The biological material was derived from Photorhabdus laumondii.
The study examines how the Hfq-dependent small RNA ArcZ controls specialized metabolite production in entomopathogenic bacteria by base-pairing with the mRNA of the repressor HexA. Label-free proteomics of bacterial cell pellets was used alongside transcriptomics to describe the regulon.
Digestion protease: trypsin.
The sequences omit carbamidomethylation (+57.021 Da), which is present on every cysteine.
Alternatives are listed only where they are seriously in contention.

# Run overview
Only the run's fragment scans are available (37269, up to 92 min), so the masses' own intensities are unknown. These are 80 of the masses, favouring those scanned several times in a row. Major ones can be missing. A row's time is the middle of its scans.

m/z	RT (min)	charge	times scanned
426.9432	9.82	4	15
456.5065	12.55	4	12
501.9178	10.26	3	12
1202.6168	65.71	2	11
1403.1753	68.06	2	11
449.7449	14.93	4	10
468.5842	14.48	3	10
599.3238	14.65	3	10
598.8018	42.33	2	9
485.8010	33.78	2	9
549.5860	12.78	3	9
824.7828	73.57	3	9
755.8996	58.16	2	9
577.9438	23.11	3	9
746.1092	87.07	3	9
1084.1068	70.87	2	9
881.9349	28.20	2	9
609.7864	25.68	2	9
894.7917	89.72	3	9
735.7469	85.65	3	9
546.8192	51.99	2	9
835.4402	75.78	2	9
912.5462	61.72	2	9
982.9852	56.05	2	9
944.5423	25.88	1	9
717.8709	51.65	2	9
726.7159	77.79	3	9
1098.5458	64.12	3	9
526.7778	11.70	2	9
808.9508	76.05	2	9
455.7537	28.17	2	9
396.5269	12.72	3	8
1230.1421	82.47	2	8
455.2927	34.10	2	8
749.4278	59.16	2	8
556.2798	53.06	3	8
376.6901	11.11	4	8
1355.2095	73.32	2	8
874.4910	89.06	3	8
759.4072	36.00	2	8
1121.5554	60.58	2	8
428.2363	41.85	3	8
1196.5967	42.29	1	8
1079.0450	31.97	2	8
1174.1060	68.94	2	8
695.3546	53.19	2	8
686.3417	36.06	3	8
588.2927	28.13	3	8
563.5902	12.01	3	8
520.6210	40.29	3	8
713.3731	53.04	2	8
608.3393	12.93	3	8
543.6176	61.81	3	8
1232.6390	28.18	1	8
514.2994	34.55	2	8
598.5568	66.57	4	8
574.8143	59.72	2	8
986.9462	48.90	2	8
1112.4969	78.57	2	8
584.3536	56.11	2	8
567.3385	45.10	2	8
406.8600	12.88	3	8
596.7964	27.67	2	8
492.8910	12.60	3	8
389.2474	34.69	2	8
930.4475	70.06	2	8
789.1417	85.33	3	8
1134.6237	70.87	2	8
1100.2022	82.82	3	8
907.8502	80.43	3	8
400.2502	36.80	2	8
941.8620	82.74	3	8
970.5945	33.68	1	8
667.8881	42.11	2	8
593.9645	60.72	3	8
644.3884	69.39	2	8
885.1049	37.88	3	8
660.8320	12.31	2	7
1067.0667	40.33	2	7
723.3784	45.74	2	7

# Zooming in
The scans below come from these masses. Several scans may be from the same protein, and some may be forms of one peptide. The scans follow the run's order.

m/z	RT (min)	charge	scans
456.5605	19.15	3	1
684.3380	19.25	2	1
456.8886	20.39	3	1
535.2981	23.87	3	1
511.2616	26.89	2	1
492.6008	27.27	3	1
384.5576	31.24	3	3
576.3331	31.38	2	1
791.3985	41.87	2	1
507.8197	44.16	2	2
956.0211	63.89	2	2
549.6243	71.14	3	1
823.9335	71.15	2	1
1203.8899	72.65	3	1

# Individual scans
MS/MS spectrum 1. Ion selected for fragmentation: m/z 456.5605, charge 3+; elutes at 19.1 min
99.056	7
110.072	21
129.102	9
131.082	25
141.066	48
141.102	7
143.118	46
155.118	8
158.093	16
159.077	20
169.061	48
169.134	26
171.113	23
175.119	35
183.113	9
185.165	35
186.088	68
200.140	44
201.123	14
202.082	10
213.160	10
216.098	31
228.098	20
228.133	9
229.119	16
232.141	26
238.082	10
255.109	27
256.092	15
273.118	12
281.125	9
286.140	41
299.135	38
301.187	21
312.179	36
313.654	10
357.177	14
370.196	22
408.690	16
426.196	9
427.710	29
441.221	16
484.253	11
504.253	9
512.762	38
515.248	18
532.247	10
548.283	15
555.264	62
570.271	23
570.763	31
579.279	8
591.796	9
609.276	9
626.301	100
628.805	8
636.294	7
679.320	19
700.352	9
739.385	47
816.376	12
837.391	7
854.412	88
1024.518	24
Proposed peptide: ANSAGLDLANEHR (confidence 0.99)
Peak assignments:
99.056	7	unknown
110.072	21	immonium H
129.102	9	unknown
131.082	25	internal-SA-CO
141.066	48	internal-SA-H2O
141.102	7	unknown
143.118	46	internal-GL-CO
155.118	8	unknown
158.093	16	a2
159.077	20	internal-SA
169.061	48	b2-NH3
169.134	26	unknown
171.113	23	internal-GL
175.119	35	y1
183.113	9	unknown
185.165	35	unknown
186.088	68	b2
200.140	44	unknown
201.123	14	internal-LD-CO
202.082	10	internal-NS
213.160	10	unknown
216.098	31	internal-SAG
228.098	20	unknown
228.133	9	unknown
229.119	16	internal-LD
232.141	26	unknown
238.082	10	unknown
255.109	27	b3-H2O
256.092	15	b3-NH3
273.118	12	b3
281.125	9	unknown
286.140	41	internal-GLD
299.135	38	unknown
301.187	21	unknown
312.179	36	y2
313.654	10	y5 2+
357.177	14	internal-AGLD
370.196	22	y6 2+
408.690	16	unknown
426.196	9	unknown
427.710	29	y7 2+
441.221	16	y3
484.253	11	y8 2+
504.253	9	y9-NH3 2+
512.762	38	y9 2+
515.248	18	unknown
532.247	10	unknown
548.283	15	y10 2+
555.264	62	y4
570.271	23	unknown
570.763	31	unknown
579.279	8	unknown
591.796	9	y11 2+
609.276	9	y5-NH3
626.301	100	y5
628.805	8	unknown
636.294	7	unknown
679.320	19	unknown
700.352	9	unknown
739.385	47	y6
816.376	12	unknown
837.391	7	y7-NH3
854.412	88	y7
1024.518	24	y9

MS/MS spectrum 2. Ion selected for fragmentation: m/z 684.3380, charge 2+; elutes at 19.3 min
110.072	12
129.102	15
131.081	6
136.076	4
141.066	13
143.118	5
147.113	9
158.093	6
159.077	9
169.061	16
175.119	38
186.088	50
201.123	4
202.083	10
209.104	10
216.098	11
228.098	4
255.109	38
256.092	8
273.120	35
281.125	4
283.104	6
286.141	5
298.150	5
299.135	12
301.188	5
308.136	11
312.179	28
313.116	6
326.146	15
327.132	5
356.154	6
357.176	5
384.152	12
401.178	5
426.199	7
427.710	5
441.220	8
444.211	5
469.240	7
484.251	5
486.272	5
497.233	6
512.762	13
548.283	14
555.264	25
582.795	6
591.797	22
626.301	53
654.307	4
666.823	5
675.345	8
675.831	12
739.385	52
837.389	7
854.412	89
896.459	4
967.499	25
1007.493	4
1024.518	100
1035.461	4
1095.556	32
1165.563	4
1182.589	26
Same neutral mass as scan 1, in a different charge state and at about the same time. Shared peaks include scan 1's y6, y7, y7 2+, y8 2+, y9, y9 2+, y10 2+ and y11 2+.
Proposed peptide: ANSAGLDLANEHR (confidence 0.99)
Peak assignments:
110.072	12	immonium H
129.102	15	unknown
131.081	6	internal-SA-CO
136.076	4	unknown
141.066	13	internal-SA-H2O
143.118	5	unknown
147.113	9	unknown
158.093	6	a2
159.077	9	internal-SA
169.061	16	b2-NH3
175.119	38	y1
186.088	50	b2
201.123	4	unknown
202.083	10	internal-NS
209.104	10	unknown
216.098	11	internal-SAG
228.098	4	unknown
255.109	38	b3-H2O
256.092	8	b3-NH3
273.120	35	b3
281.125	4	unknown
283.104	6	unknown
286.141	5	internal-GLD
298.150	5	unknown
299.135	12	unknown
301.188	5	unknown
308.136	11	unknown
312.179	28	y2
313.116	6	unknown
326.146	15	b4-H2O
327.132	5	b4-NH3
356.154	6	unknown
357.176	5	internal-AGLD
384.152	12	b5-NH3
401.178	5	b5
426.199	7	unknown
427.710	5	y7 2+
441.220	8	y3
444.211	5	unknown
469.240	7	unknown
484.251	5	y8 2+
486.272	5	unknown
497.233	6	b6-NH3
512.762	13	y9 2+
548.283	14	y10 2+
555.264	25	y4
582.795	6	y11-H2O 2+
591.797	22	y11 2+
626.301	53	y5
654.307	4	unknown
666.823	5	unknown
675.345	8	unknown
675.831	12	unknown
739.385	52	y6
837.389	7	y7-NH3
854.412	89	y7
896.459	4	unknown
967.499	25	y8
1007.493	4	y9-NH3
1024.518	100	y9
1035.461	4	unknown
1095.556	32	y10
1165.563	4	y11-NH3
1182.589	26	y11

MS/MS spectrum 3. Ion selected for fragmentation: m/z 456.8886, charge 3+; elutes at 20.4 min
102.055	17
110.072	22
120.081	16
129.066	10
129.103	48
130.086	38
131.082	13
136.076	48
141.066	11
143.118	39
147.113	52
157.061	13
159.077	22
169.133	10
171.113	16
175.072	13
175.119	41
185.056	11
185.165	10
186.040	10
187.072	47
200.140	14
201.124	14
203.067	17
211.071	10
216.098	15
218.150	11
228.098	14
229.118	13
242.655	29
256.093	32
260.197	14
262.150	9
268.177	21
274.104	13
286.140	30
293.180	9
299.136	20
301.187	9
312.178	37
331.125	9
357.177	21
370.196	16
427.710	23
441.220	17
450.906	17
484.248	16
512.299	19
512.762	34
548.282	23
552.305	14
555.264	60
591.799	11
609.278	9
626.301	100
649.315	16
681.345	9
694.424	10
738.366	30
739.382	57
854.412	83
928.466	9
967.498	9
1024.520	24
Proposed peptide: AN[Deamidated]SAGLDLANEHR (confidence 0.40) or none of these (confidence 0.60)
Peak assignments:
102.055	17	immonium E
110.072	22	immonium H
120.081	16	unknown
129.066	10	internal-AG
129.103	48	unknown
130.086	38	unknown
131.082	13	unknown
136.076	48	unknown
141.066	11	unknown
143.118	39	internal-GL-CO
147.113	52	unknown
157.061	13	unknown
159.077	22	a2
169.133	10	unknown
171.113	16	internal-GL
175.072	13	internal-N[Deamidated]S-CO
175.119	41	y1
185.056	11	internal-N[Deamidated]S-H2O
185.165	10	unknown
186.040	10	unknown
187.072	47	b2
200.140	14	unknown
201.124	14	internal-LD-CO
203.067	17	internal-N[Deamidated]S
211.071	10	unknown
216.098	15	internal-SAG
218.150	11	unknown
228.098	14	unknown
229.118	13	internal-LD
242.655	29	unknown
256.093	32	b3-H2O
260.197	14	unknown
262.150	9	unknown
268.177	21	unknown
274.104	13	b3
286.140	30	internal-GLD
293.180	9	unknown
299.136	20	unknown
301.187	9	unknown
312.178	37	y2
331.125	9	internal-N[Deamidated]SAG
357.177	21	internal-AGLD
370.196	16	y6 2+
427.710	23	y7 2+
441.220	17	y3
450.906	17	unknown
484.248	16	y8 2+
512.299	19	unknown
512.762	34	y9 2+
548.282	23	y10 2+
552.305	14	unknown
555.264	60	y4
591.799	11	y11 2+
609.278	9	y5-NH3
626.301	100	y5
649.315	16	y12 2+
681.345	9	unknown
694.424	10	unknown
738.366	30	unknown
739.382	57	y6
854.412	83	y7
928.466	9	unknown
967.498	9	y8
1024.520	24	y9

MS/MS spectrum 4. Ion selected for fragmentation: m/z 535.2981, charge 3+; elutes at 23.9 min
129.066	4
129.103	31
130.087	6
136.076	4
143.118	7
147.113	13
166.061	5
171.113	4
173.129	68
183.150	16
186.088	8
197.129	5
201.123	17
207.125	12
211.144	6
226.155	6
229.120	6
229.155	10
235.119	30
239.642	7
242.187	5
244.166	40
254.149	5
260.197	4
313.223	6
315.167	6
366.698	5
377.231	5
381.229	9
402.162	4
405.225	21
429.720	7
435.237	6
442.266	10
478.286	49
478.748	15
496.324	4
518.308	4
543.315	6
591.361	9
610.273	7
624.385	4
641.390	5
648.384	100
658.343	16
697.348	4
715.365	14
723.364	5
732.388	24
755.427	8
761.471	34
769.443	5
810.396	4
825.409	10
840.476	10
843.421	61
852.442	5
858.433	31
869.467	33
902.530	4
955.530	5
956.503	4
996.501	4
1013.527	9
Proposed peptide: KLAETDGQIGLPHPK (confidence 0.99)
Peak assignments:
129.066	4	unknown
129.103	31	y1-H2O
130.087	6	y1-NH3
136.076	4	unknown
143.118	7	internal-IG-CO
147.113	13	y1
166.061	5	unknown
171.113	4	internal-IG
173.129	68	unknown
183.150	16	internal-LP-CO
186.088	8	internal-GQ
197.129	5	unknown
201.123	17	unknown
207.125	12	internal-PH-CO
211.144	6	internal-LP
226.155	6	y2-H2O
229.120	6	unknown
229.155	10	unknown
235.119	30	internal-PH
239.642	7	y4 2+
242.187	5	b2
244.166	40	y2
254.149	5	unknown
260.197	4	unknown
313.223	6	b3
315.167	6	unknown
366.698	5	unknown
377.231	5	unknown
381.229	9	y3
402.162	4	internal-TDGQ
405.225	21	internal-GLPH
429.720	7	unknown
435.237	6	unknown
442.266	10	b4
478.286	49	unknown
478.748	15	unknown
496.324	4	unknown
518.308	4	unknown
543.315	6	b5
591.361	9	y5
610.273	7	unknown
624.385	4	unknown
641.390	5	unknown
648.384	100	y6
658.343	16	b6
697.348	4	b7-H2O
715.365	14	b7
723.364	5	unknown
732.388	24	unknown
755.427	8	unknown
761.471	34	y7
769.443	5	unknown
810.396	4	unknown
825.409	10	b8-H2O
840.476	10	unknown
843.421	61	b8
852.442	5	unknown
858.433	31	unknown
869.467	33	unknown
902.530	4	unknown
955.530	5	unknown
956.503	4	b9
996.501	4	b10-NH3
1013.527	9	b10

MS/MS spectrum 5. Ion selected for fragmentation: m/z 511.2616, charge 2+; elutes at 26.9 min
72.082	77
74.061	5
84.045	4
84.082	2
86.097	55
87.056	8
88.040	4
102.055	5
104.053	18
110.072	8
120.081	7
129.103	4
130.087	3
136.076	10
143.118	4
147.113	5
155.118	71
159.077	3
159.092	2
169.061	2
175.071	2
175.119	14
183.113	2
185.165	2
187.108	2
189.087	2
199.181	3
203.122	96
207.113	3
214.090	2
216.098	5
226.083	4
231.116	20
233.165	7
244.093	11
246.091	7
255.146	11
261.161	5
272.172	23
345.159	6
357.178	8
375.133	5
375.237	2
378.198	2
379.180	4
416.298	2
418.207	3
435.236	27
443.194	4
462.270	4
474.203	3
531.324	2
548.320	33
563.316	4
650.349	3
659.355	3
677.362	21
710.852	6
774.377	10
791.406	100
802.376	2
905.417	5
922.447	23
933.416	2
Proposed peptide: VMNELYPR (confidence 0.99)
Peak assignments:
72.082	77	immonium V
74.061	5	unknown
84.045	4	immonium E-H2O
84.082	2	unknown
86.097	55	immonium L/I
87.056	8	immonium N
88.040	4	unknown
102.055	5	immonium E
104.053	18	immonium M
110.072	8	unknown
120.081	7	unknown
129.103	4	unknown
130.087	3	unknown
136.076	10	immonium Y
143.118	4	unknown
147.113	5	unknown
155.118	71	unknown
159.077	3	unknown
159.092	2	unknown
169.061	2	unknown
175.071	2	unknown
175.119	14	y1
183.113	2	unknown
185.165	2	unknown
187.108	2	unknown
189.087	2	unknown
199.181	3	unknown
203.122	96	a2
207.113	3	unknown
214.090	2	unknown
216.098	5	internal-NE-CO
226.083	4	internal-NE-H2O
231.116	20	b2
233.165	7	unknown
244.093	11	internal-NE
246.091	7	internal-MN
255.146	11	y2-NH3
261.161	5	unknown
272.172	23	y2
345.159	6	b3
357.178	8	internal-NEL
375.133	5	internal-MNE
375.237	2	unknown
378.198	2	unknown
379.180	4	unknown
416.298	2	unknown
418.207	3	y3-NH3
435.236	27	y3
443.194	4	unknown
462.270	4	unknown
474.203	3	b4
531.324	2	unknown
548.320	33	y4
563.316	4	unknown
650.349	3	unknown
659.355	3	y5-H2O
677.362	21	y5
710.852	6	unknown
774.377	10	y6-NH3
791.406	100	y6
802.376	2	unknown
905.417	5	y7-NH3
922.447	23	y7
933.416	2	unknown
Further peaks fit a co-eluting peptide: IFILHADHEQNASTSTVR (4+, m/z 510.51): 261.161 (b2), 375.237 (y3), 462.270 (y4), 563.316 (y5), 650.349 (y6)

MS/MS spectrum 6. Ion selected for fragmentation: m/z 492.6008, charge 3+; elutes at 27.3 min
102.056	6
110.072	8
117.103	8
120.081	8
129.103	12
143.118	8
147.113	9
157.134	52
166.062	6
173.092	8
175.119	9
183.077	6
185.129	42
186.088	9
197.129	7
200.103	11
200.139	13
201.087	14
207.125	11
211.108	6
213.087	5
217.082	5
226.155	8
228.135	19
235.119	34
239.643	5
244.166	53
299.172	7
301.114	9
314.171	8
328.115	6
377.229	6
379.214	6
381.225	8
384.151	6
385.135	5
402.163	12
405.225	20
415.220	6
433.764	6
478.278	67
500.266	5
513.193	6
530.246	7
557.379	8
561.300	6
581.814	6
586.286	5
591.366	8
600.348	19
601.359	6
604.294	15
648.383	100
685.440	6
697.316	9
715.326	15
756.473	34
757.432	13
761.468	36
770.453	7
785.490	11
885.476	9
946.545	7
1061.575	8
Compared with scan 4, the neutral mass is about 128.09 Da lighter. The peaks in common include that scan's y1, y2, y3, y4 2+, y5, y6 and y7. Shifted by that mass: that scan's b3 to 185.129 (b2 here), b4 to 314.171 (b3 here), b5 to 415.220 (b4 here), b6 to 530.246 (b5 here), b8 to 715.326 (b7 here).
Proposed peptide: LAETDGQIGLPHPK (confidence 0.99)
Peak assignments:
102.056	6	immonium E
110.072	8	immonium H
117.103	8	unknown
120.081	8	unknown
129.103	12	y1-H2O
143.118	8	unknown
147.113	9	y1
157.134	52	a2
166.062	6	unknown
173.092	8	internal-AE-CO
175.119	9	unknown
183.077	6	internal-AE-H2O
185.129	42	b2
186.088	9	internal-GQ
197.129	7	unknown
200.103	11	unknown
200.139	13	unknown
201.087	14	internal-AE
207.125	11	internal-PH-CO
211.108	6	unknown
213.087	5	unknown
217.082	5	internal-TD
226.155	8	y2-H2O
228.135	19	unknown
235.119	34	internal-PH
239.643	5	y4 2+
244.166	53	y2
299.172	7	unknown
301.114	9	internal-DGQ
314.171	8	b3
328.115	6	unknown
377.229	6	unknown
379.214	6	unknown
381.225	8	y3
384.151	6	unknown
385.135	5	unknown
402.163	12	internal-TDGQ
405.225	20	internal-GLPH
415.220	6	b4
433.764	6	unknown
478.278	67	y4
500.266	5	unknown
513.193	6	unknown
530.246	7	b5
557.379	8	unknown
561.300	6	unknown
581.814	6	y11 2+
586.286	5	unknown
591.366	8	y5
600.348	19	unknown
601.359	6	unknown
604.294	15	unknown
648.383	100	y6
685.440	6	unknown
697.316	9	b7-H2O
715.326	15	b7
756.473	34	unknown
757.432	13	unknown
761.468	36	y7
770.453	7	unknown
785.490	11	unknown
885.476	9	unknown
946.545	7	y9
1061.575	8	y10
Further peaks fit a co-eluting peptide: VQAQGLVIR (2+, m/z 492.30): 175.119 (y1), 228.135 (b2), 299.172 (b3), 557.379 (y5), 685.440 (y6), 756.473 (y7)

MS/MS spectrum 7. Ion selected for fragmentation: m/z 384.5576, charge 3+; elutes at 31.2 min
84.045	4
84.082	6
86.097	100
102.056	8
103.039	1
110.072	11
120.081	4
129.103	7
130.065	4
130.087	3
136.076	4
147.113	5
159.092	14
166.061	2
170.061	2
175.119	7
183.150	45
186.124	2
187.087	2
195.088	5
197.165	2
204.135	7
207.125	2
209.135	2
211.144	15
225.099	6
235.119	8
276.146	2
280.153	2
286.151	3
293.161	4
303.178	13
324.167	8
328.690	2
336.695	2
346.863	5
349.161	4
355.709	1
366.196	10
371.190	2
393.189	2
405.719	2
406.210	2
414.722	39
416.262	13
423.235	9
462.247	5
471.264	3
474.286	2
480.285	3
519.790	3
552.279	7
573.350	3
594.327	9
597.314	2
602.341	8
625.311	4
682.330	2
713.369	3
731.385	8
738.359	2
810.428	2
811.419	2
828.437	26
Proposed peptide: IPLPHNLYGK (confidence 0.99)
Peak assignments:
84.045	4	unknown
84.082	6	immonium K-NH3
86.097	100	immonium L/I
102.056	8	unknown
103.039	1	unknown
110.072	11	immonium H
120.081	4	unknown
129.103	7	y1-H2O
130.065	4	unknown
130.087	3	y1-NH3
136.076	4	immonium Y
147.113	5	y1
159.092	14	unknown
166.061	2	unknown
170.061	2	unknown
175.119	7	unknown
183.150	45	a2
186.124	2	y2-H2O
187.087	2	unknown
195.088	5	unknown
197.165	2	unknown
204.135	7	y2
207.125	2	internal-PH-CO
209.135	2	unknown
211.144	15	b2
225.099	6	unknown
235.119	8	internal-PH
276.146	2	unknown
280.153	2	unknown
286.151	3	unknown
293.161	4	unknown
303.178	13	unknown
324.167	8	unknown
328.690	2	unknown
336.695	2	b6 2+
346.863	5	y9 3+
349.161	4	internal-PHN
355.709	1	unknown
366.196	10	y6 2+
371.190	2	unknown
393.189	2	unknown
405.719	2	unknown
406.210	2	y7-NH3 2+
414.722	39	y7 2+
416.262	13	unknown
423.235	9	unknown
462.247	5	internal-LPHN
471.264	3	y8 2+
474.286	2	unknown
480.285	3	y4
519.790	3	y9 2+
552.279	7	unknown
573.350	3	unknown
594.327	9	y5
597.314	2	unknown
602.341	8	unknown
625.311	4	internal-PHNLY
682.330	2	internal-PHNLYG
713.369	3	unknown
731.385	8	y6
738.359	2	unknown
810.428	2	unknown
811.419	2	unknown
828.437	26	y7
Further peaks fit a co-eluting peptide: HSVVEWIQR (3+, m/z 385.21): 175.119 (y1), 225.099 (b2), 303.178 (y2), 324.167 (b3), 416.262 (y3), 423.235 (b4), 552.279 (b5), 602.341 (y4), 738.359 (b6)

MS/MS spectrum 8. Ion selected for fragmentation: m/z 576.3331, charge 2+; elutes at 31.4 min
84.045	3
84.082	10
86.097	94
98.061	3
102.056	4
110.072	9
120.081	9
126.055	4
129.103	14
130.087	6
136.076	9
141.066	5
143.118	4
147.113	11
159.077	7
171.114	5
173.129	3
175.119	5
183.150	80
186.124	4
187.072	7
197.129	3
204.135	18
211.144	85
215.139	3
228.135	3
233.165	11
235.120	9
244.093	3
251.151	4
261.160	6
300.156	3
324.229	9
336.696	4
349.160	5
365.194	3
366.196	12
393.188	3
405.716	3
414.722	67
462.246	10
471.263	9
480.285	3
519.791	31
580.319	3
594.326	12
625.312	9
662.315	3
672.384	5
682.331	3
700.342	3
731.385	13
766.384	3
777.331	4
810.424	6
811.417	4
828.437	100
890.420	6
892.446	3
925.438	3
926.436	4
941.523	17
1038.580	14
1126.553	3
Same neutral mass as scan 7, at another charge and at about the same time. The peaks in common include scan 7's y4, y5, y6, y6 2+, y7, y7 2+, y8 2+ and y9 2+.
Proposed peptide: IPLPHNLYGK (confidence 0.99)
Peak assignments:
84.045	3	unknown
84.082	10	immonium K-NH3
86.097	94	immonium L/I
98.061	3	unknown
102.056	4	unknown
110.072	9	immonium H
120.081	9	unknown
126.055	4	unknown
129.103	14	y1-H2O
130.087	6	y1-NH3
136.076	9	immonium Y
141.066	5	unknown
143.118	4	unknown
147.113	11	y1
159.077	7	unknown
171.114	5	unknown
173.129	3	unknown
175.119	5	unknown
183.150	80	a2
186.124	4	y2-H2O
187.072	7	unknown
197.129	3	unknown
204.135	18	y2
211.144	85	b2
215.139	3	unknown
228.135	3	internal-NL
233.165	11	unknown
235.120	9	internal-PH
244.093	3	unknown
251.151	4	unknown
261.160	6	unknown
300.156	3	unknown
324.229	9	b3
336.696	4	b6 2+
349.160	5	internal-PHN
365.194	3	internal-HNL
366.196	12	y6 2+
393.188	3	unknown
405.716	3	unknown
414.722	67	y7 2+
462.246	10	internal-LPHN
471.263	9	y8 2+
480.285	3	y4
519.791	31	y9 2+
580.319	3	unknown
594.326	12	y5
625.312	9	internal-PHNLY
662.315	3	unknown
672.384	5	b6
682.331	3	internal-PHNLYG
700.342	3	unknown
731.385	13	y6
766.384	3	unknown
777.331	4	unknown
810.424	6	unknown
811.417	4	y7-NH3
828.437	100	y7
890.420	6	unknown
892.446	3	unknown
925.438	3	unknown
926.436	4	unknown
941.523	17	y8
1038.580	14	y9
1126.553	3	unknown

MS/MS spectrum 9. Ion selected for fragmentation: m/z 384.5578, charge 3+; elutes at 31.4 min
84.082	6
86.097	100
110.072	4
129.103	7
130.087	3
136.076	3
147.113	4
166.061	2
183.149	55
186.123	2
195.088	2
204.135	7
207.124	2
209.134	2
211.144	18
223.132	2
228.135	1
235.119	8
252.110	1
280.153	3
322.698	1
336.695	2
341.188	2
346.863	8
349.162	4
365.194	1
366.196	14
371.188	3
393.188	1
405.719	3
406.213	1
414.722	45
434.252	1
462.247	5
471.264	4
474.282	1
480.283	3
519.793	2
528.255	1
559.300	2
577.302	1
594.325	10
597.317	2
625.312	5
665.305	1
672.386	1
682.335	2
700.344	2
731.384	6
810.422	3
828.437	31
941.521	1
Same neutral mass as scan 8, in a different charge state and at about the same time. Shared peaks include scan 8's y5, y6, y6 2+, y7, y7 2+, y8, y8 2+ and y9 2+.
Proposed peptide: IPLPHNLYGK (confidence 0.99)
Peak assignments:
84.082	6	immonium K-NH3
86.097	100	immonium L/I
110.072	4	immonium H
129.103	7	y1-H2O
130.087	3	y1-NH3
136.076	3	immonium Y
147.113	4	y1
166.061	2	unknown
183.149	55	a2
186.123	2	y2-H2O
195.088	2	unknown
204.135	7	y2
207.124	2	internal-PH-CO
209.134	2	unknown
211.144	18	b2
223.132	2	unknown
228.135	1	internal-NL
235.119	8	internal-PH
252.110	1	internal-HN
280.153	3	unknown
322.698	1	unknown
336.695	2	b6 2+
341.188	2	unknown
346.863	8	y9 3+
349.162	4	internal-PHN
365.194	1	internal-HNL
366.196	14	y6 2+
371.188	3	unknown
393.188	1	unknown
405.719	3	unknown
406.213	1	y7-NH3 2+
414.722	45	y7 2+
434.252	1	unknown
462.247	5	internal-LPHN
471.264	4	y8 2+
474.282	1	unknown
480.283	3	y4
519.793	2	y9 2+
528.255	1	internal-HNLY
559.300	2	internal-PLPHN
577.302	1	y5-NH3
594.325	10	y5
597.317	2	unknown
625.312	5	internal-PHNLY
665.305	1	unknown
672.386	1	b6
682.335	2	internal-PHNLYG
700.344	2	unknown
731.384	6	y6
810.422	3	unknown
828.437	31	y7
941.521	1	y8

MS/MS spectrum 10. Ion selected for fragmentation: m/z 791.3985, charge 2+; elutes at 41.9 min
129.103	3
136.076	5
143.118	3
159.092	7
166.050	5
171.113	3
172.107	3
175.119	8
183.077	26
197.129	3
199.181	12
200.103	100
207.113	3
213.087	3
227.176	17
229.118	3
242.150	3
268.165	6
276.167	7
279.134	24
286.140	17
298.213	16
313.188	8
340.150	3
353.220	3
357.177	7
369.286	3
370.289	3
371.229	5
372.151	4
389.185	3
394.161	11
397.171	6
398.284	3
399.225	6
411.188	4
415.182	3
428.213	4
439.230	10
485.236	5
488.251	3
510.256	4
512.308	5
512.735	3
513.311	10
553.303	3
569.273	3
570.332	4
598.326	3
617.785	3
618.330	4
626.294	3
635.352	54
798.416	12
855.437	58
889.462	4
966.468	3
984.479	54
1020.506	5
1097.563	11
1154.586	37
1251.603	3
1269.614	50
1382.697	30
Proposed peptide: AQIDGLEGYPVYTR (confidence 0.99)
Peak assignments:
129.103	3	unknown
136.076	5	immonium Y
143.118	3	internal-GL-CO
159.092	7	unknown
166.050	5	unknown
171.113	3	internal-GL
172.107	3	a2
175.119	8	y1
183.077	26	b2-NH3
197.129	3	internal-PV
199.181	12	unknown
200.103	100	b2
207.113	3	unknown
213.087	3	unknown
227.176	17	unknown
229.118	3	internal-ID
242.150	3	internal-QI
268.165	6	unknown
276.167	7	y2
279.134	24	unknown
286.140	17	internal-IDG
298.213	16	unknown
313.188	8	b3
340.150	3	unknown
353.220	3	unknown
357.177	7	internal-QID
369.286	3	unknown
370.289	3	unknown
371.229	5	unknown
372.151	4	unknown
389.185	3	unknown
394.161	11	unknown
397.171	6	unknown
398.284	3	unknown
399.225	6	internal-IDGL
411.188	4	b4-NH3
415.182	3	internal-DGLE
428.213	4	b4
439.230	10	y3
485.236	5	b5
488.251	3	unknown
510.256	4	unknown
512.308	5	unknown
512.735	3	unknown
513.311	10	unknown
553.303	3	unknown
569.273	3	unknown
570.332	4	a6
598.326	3	b6
617.785	3	unknown
618.330	4	y5-NH3
626.294	3	unknown
635.352	54	y5
798.416	12	y6
855.437	58	y7
889.462	4	unknown
966.468	3	y8-H2O
984.479	54	y8
1020.506	5	unknown
1097.563	11	y9
1154.586	37	y10
1251.603	3	y11-H2O
1269.614	50	y11
1382.697	30	y12

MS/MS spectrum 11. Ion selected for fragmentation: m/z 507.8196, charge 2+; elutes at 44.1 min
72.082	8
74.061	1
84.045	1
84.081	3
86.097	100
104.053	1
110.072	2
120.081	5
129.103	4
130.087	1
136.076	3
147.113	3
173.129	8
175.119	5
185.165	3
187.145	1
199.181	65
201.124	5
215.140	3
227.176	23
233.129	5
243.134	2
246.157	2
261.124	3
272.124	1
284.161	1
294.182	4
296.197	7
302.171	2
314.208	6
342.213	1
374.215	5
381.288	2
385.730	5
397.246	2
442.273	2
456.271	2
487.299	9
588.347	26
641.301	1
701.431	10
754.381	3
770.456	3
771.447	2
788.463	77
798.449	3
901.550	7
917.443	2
Proposed peptide: LLSLTLQAR (confidence 0.99)
Peak assignments:
72.082	8	unknown
74.061	1	immonium T
84.045	1	immonium Q-NH3
84.081	3	unknown
86.097	100	immonium L/I
104.053	1	unknown
110.072	2	unknown
120.081	5	unknown
129.103	4	unknown
130.087	1	unknown
136.076	3	unknown
147.113	3	unknown
173.129	8	internal-LS-CO
175.119	5	y1
185.165	3	unknown
187.145	1	internal-LT-CO
199.181	65	a2
201.124	5	internal-LS
215.140	3	internal-LT
227.176	23	b2
233.129	5	unknown
243.134	2	unknown
246.157	2	y2
261.124	3	unknown
272.124	1	unknown
284.161	1	internal-SLT-H2O
294.182	4	unknown
296.197	7	b3-H2O
302.171	2	internal-SLT
314.208	6	b3
342.213	1	y6-H2O 2+
374.215	5	y3
381.288	2	unknown
385.730	5	y7-H2O 2+
397.246	2	unknown
442.273	2	y8-H2O 2+
456.271	2	unknown
487.299	9	y4
588.347	26	y5
641.301	1	unknown
701.431	10	y6
754.381	3	unknown
770.456	3	y7-H2O
771.447	2	y7-H2O iso1
788.463	77	y7
798.449	3	unknown
901.550	7	y8
917.443	2	unknown

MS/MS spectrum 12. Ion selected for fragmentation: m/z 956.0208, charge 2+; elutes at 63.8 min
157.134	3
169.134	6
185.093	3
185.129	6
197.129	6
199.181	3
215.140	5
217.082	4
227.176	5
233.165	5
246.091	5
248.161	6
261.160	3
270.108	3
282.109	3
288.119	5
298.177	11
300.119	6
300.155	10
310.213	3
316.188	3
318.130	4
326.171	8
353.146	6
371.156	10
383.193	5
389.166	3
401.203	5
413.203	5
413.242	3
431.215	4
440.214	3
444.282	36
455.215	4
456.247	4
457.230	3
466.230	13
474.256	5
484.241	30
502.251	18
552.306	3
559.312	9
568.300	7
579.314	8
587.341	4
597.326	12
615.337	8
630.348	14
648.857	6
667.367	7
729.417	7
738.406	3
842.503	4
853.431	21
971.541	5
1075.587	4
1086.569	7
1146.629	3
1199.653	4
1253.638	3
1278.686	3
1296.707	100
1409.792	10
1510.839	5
Proposed peptide: IADTTLPLDELVADPVTK (confidence 0.99)
Peak assignments:
157.134	3	a2
169.134	6	internal-PV-CO
185.093	3	unknown
185.129	6	b2
197.129	6	internal-PV
199.181	3	unknown
215.140	5	internal-TL
217.082	4	internal-DT
227.176	5	unknown
233.165	5	unknown
246.091	5	unknown
248.161	6	y2
261.160	3	unknown
270.108	3	internal-ADT-H2O
282.109	3	unknown
288.119	5	internal-ADT
298.177	11	internal-PVT
300.119	6	internal-DTT-H2O
300.155	10	b3
310.213	3	unknown
316.188	3	internal-TTL
318.130	4	internal-DTT
326.171	8	internal-PLD
353.146	6	unknown
371.156	10	unknown
383.193	5	b4-H2O
389.166	3	internal-ADTT
401.203	5	b4
413.203	5	internal-DPVT
413.242	3	internal-TTLP
431.215	4	internal-DTTL
440.214	3	unknown
444.282	36	y4
455.215	4	internal-PLDE
456.247	4	unknown
457.230	3	internal-DELV
466.230	13	unknown
474.256	5	a5
484.241	30	b5-H2O
502.251	18	b5
552.306	3	unknown
559.312	9	y5
568.300	7	internal-PLDEL
579.314	8	unknown
587.341	4	a6
597.326	12	b6-H2O
615.337	8	b6
630.348	14	y6
648.857	6	y12 2+
667.367	7	internal-PLDELV
729.417	7	y7
738.406	3	unknown
842.503	4	y8
853.431	21	unknown
971.541	5	y9
1075.587	4	unknown
1086.569	7	y10
1146.629	3	unknown
1199.653	4	y11
1253.638	3	unknown
1278.686	3	y12-H2O
1296.707	100	y12
1409.792	10	y13
1510.839	5	y14

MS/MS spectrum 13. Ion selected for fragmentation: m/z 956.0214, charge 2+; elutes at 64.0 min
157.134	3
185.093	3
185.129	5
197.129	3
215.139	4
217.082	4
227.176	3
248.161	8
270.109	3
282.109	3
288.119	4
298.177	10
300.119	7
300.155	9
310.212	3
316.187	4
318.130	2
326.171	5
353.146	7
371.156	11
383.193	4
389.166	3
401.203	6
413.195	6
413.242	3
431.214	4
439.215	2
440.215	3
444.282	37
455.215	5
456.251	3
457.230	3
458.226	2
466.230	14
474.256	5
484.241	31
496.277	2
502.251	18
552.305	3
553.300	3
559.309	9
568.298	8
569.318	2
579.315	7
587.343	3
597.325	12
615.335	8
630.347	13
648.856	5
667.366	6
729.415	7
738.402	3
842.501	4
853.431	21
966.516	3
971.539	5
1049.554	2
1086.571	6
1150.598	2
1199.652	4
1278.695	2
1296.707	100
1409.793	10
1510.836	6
The same precursor as scan 12 and at about the same time. Shared peaks include scan 12's y8, y9, y10, y11, y12, y12 2+, y13 and y14.
Proposed peptide: IADTTLPLDELVADPVTK (confidence 0.99)
Peak assignments:
157.134	3	a2
185.093	3	unknown
185.129	5	b2
197.129	3	internal-PV
215.139	4	internal-TL
217.082	4	internal-DT
227.176	3	unknown
248.161	8	y2
270.109	3	internal-ADT-H2O
282.109	3	unknown
288.119	4	internal-ADT
298.177	10	internal-PVT
300.119	7	internal-DTT-H2O
300.155	9	b3
310.212	3	unknown
316.187	4	internal-TTL
318.130	2	internal-DTT
326.171	5	internal-PLD
353.146	7	unknown
371.156	11	unknown
383.193	4	b4-H2O
389.166	3	internal-ADTT
401.203	6	b4
413.195	6	unknown
413.242	3	internal-TTLP
431.214	4	internal-DTTL
439.215	2	unknown
440.215	3	unknown
444.282	37	y4
455.215	5	internal-PLDE
456.251	3	unknown
457.230	3	internal-DELV
458.226	2	unknown
466.230	14	unknown
474.256	5	a5
484.241	31	b5-H2O
496.277	2	unknown
502.251	18	b5
552.305	3	unknown
553.300	3	unknown
559.309	9	y5
568.298	8	internal-PLDEL
569.318	2	unknown
579.315	7	unknown
587.343	3	a6
597.325	12	b6-H2O
615.335	8	b6
630.347	13	y6
648.856	5	y12 2+
667.366	6	internal-PLDELV
729.415	7	y7
738.402	3	unknown
842.501	4	y8
853.431	21	unknown
966.516	3	unknown
971.539	5	y9
1049.554	2	unknown
1086.571	6	y10
1150.598	2	unknown
1199.652	4	y11
1278.695	2	y12-H2O
1296.707	100	y12
1409.793	10	y13
1510.836	6	y14

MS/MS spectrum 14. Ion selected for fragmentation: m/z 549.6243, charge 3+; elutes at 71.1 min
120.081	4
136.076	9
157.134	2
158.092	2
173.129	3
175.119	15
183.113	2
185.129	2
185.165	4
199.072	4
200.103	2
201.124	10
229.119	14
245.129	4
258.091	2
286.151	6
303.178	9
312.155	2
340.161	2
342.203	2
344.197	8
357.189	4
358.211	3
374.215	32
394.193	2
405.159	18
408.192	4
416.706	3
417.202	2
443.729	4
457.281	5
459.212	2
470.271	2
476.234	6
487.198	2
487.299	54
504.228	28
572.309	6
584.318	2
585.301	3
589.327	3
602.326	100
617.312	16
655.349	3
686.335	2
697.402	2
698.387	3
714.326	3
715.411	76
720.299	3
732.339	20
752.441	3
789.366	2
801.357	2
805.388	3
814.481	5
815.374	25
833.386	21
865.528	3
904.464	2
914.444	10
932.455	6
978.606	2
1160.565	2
Proposed peptide: CPFVIDTVIDLAQR (confidence 0.99)
Peak assignments:
120.081	4	immonium F
136.076	9	unknown
157.134	2	internal-LA-CO
158.092	2	y1-NH3
173.129	3	internal-TV-CO
175.119	15	y1
183.113	2	internal-TV-H2O
185.129	2	internal-LA
185.165	4	unknown
199.072	4	unknown
200.103	2	internal-AQ
201.124	10	internal-TV
229.119	14	internal-ID
245.129	4	internal-PF
258.091	2	b2
286.151	6	y2-NH3
303.178	9	y2
312.155	2	unknown
340.161	2	unknown
342.203	2	internal-IDL
344.197	8	internal-PFV
357.189	4	y3-NH3
358.211	3	y6 2+
374.215	32	y3
394.193	2	unknown
405.159	18	b3
408.192	4	unknown
416.706	3	unknown
417.202	2	unknown
443.729	4	unknown
457.281	5	internal-PFVI
459.212	2	unknown
470.271	2	y4-NH3
476.234	6	a4
487.198	2	unknown
487.299	54	y4
504.228	28	b4
572.309	6	internal-PFVID
584.318	2	y5-H2O
585.301	3	y5-NH3
589.327	3	unknown
602.326	100	y5
617.312	16	b5
655.349	3	unknown
686.335	2	unknown
697.402	2	y6-H2O
698.387	3	y6-NH3
714.326	3	b6-H2O
715.411	76	y6
720.299	3	unknown
732.339	20	b6
752.441	3	unknown
789.366	2	unknown
801.357	2	unknown
805.388	3	a7
814.481	5	y7
815.374	25	b7-H2O
833.386	21	b7
865.528	3	unknown
904.464	2	a8
914.444	10	b8-H2O
932.455	6	b8
978.606	2	unknown
1160.565	2	b10

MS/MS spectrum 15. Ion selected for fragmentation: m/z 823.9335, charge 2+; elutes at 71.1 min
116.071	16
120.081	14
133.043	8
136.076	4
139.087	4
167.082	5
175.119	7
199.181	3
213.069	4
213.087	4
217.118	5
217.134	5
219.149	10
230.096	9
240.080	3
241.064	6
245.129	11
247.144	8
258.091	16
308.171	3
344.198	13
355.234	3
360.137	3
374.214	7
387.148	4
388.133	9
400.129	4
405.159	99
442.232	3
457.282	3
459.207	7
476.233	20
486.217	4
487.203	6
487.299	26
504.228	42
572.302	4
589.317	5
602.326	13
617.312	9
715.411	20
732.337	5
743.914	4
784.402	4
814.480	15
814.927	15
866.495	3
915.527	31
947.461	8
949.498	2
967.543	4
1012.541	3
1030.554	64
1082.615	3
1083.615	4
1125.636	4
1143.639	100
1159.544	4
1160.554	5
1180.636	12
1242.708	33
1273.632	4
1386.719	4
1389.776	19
Same neutral mass as scan 14, in a different charge state and at about the same time. Recurring here: that scan's b5, b6, y1, y3, y4, y5, y6 and y7.
Proposed peptide: CPFVIDTVIDLAQR (confidence 0.99)
Peak assignments:
116.071	16	unknown
120.081	14	immonium F
133.043	8	a1
136.076	4	unknown
139.087	4	unknown
167.082	5	unknown
175.119	7	y1
199.181	3	unknown
213.069	4	unknown
213.087	4	unknown
217.118	5	unknown
217.134	5	internal-PF-CO
219.149	10	internal-FV-CO
230.096	9	a2
240.080	3	b2-H2O
241.064	6	unknown
245.129	11	internal-PF
247.144	8	internal-FV
258.091	16	b2
308.171	3	unknown
344.198	13	internal-PFV
355.234	3	unknown
360.137	3	unknown
374.214	7	y3
387.148	4	b3-H2O
388.133	9	unknown
400.129	4	unknown
405.159	99	b3
442.232	3	unknown
457.282	3	internal-PFVI
459.207	7	unknown
476.233	20	a4
486.217	4	b4-H2O
487.203	6	unknown
487.299	26	y4
504.228	42	b4
572.302	4	internal-PFVID
589.317	5	a5
602.326	13	y5
617.312	9	b5
715.411	20	y6
732.337	5	b6
743.914	4	y13 2+
784.402	4	unknown
814.480	15	y7
814.927	15	precursor-H2O 2+
866.495	3	unknown
915.527	31	y8
947.461	8	unknown
949.498	2	unknown
967.543	4	unknown
1012.541	3	y9-H2O
1030.554	64	y9
1082.615	3	unknown
1083.615	4	unknown
1125.636	4	y10-H2O
1143.639	100	y10
1159.544	4	unknown
1160.554	5	unknown
1180.636	12	unknown
1242.708	33	y11
1273.632	4	unknown
1386.719	4	unknown
1389.776	19	y12
Further peaks fit a co-eluting peptide: GLHFTLDYPDLLPESKPTILTP (3+, m/z 823.11): 116.071 (y1), 217.118 (y2), 308.171 (b3), 784.402 (b7), 947.461 (b8), 1082.615 (y10), 1159.544 (b10)

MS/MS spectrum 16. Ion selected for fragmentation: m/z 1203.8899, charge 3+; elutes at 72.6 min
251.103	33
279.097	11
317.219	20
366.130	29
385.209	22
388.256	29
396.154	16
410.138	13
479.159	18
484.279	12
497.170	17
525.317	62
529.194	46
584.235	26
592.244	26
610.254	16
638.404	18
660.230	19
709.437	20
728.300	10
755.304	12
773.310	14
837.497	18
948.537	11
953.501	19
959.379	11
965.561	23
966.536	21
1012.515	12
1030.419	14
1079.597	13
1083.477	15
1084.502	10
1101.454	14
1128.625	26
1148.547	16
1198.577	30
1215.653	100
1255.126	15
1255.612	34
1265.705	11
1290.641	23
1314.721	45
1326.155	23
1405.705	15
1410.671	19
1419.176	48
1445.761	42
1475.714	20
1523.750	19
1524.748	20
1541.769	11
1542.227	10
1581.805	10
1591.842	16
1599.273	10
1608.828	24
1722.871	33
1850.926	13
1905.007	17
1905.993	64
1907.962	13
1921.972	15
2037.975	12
Proposed peptide: YSYDMLGEAALTEEDAQNYMVSYQQAIHAIGK (confidence 0.99)
Peak assignments:
251.103	33	b2
279.097	11	internal-YD
317.219	20	y3
366.130	29	internal-SYD
385.209	22	internal-EAAL
388.256	29	y4
396.154	16	b3-H2O
410.138	13	internal-YDM
479.159	18	unknown
484.279	12	unknown
497.170	17	internal-SYDM
525.317	62	y5
529.194	46	b4
584.235	26	unknown
592.244	26	unknown
610.254	16	unknown
638.404	18	y6
660.230	19	b5
709.437	20	y7
728.300	10	unknown
755.304	12	b6-H2O
773.310	14	b6
837.497	18	y8
948.537	11	y9-NH3
953.501	19	unknown
959.379	11	b8
965.561	23	y9
966.536	21	unknown
1012.515	12	unknown
1030.419	14	b9
1079.597	13	unknown
1083.477	15	unknown
1084.502	10	unknown
1101.454	14	b10
1128.625	26	y10
1148.547	16	unknown
1198.577	30	y21 2+
1215.653	100	y11
1255.126	15	unknown
1255.612	34	unknown
1265.705	11	unknown
1290.641	23	y23 2+
1314.721	45	y12
1326.155	23	y24 2+
1405.705	15	unknown
1410.671	19	y26-NH3 2+
1419.176	48	y26 2+
1445.761	42	y13
1475.714	20	y27 2+
1523.750	19	unknown
1524.748	20	unknown
1541.769	11	unknown
1542.227	10	unknown
1581.805	10	unknown
1591.842	16	unknown
1599.273	10	unknown
1608.828	24	y14
1722.871	33	y15
1850.926	13	y16
1905.007	17	unknown
1905.993	64	unknown
1907.962	13	unknown
1921.972	15	y17
2037.975	12	unknown

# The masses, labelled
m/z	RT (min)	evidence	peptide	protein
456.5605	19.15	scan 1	ANSAGLDLANEHR	putA
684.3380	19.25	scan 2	ANSAGLDLANEHR	putA
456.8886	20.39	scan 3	AN[Deamidated]SAGLDLANEHR (only a guess)	putA, if the peptide is right
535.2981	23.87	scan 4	KLAETDGQIGLPHPK	putA
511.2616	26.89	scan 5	VMNELYPR	putA
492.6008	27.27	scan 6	LAETDGQIGLPHPK	putA
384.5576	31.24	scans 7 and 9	IPLPHNLYGK	putA
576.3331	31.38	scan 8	IPLPHNLYGK	putA
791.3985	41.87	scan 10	AQIDGLEGYPVYTR	putA
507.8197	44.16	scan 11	LLSLTLQAR	putA
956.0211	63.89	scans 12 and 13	IADTTLPLDELVADPVTK	putA
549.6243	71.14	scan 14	CPFVIDTVIDLAQR	putA
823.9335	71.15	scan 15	CPFVIDTVIDLAQR	putA
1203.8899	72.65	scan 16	YSYDMLGEAALTEEDAQNYMVSYQQAIHAIGK	putA

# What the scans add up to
- Scans 1, 2, 4, 5, 6, 7, 8, 9, 10, 11, 12, 13, 14, 15 and 16: 10 peptides of Bifunctional protein PutA (putA, A0A6L9JJ78). These scans cover residues 282-313, 345-361, 410-423, 445-458, 570-587, 590-614 and 617-629 of its 1326 residues. Scan 3 may belong here too.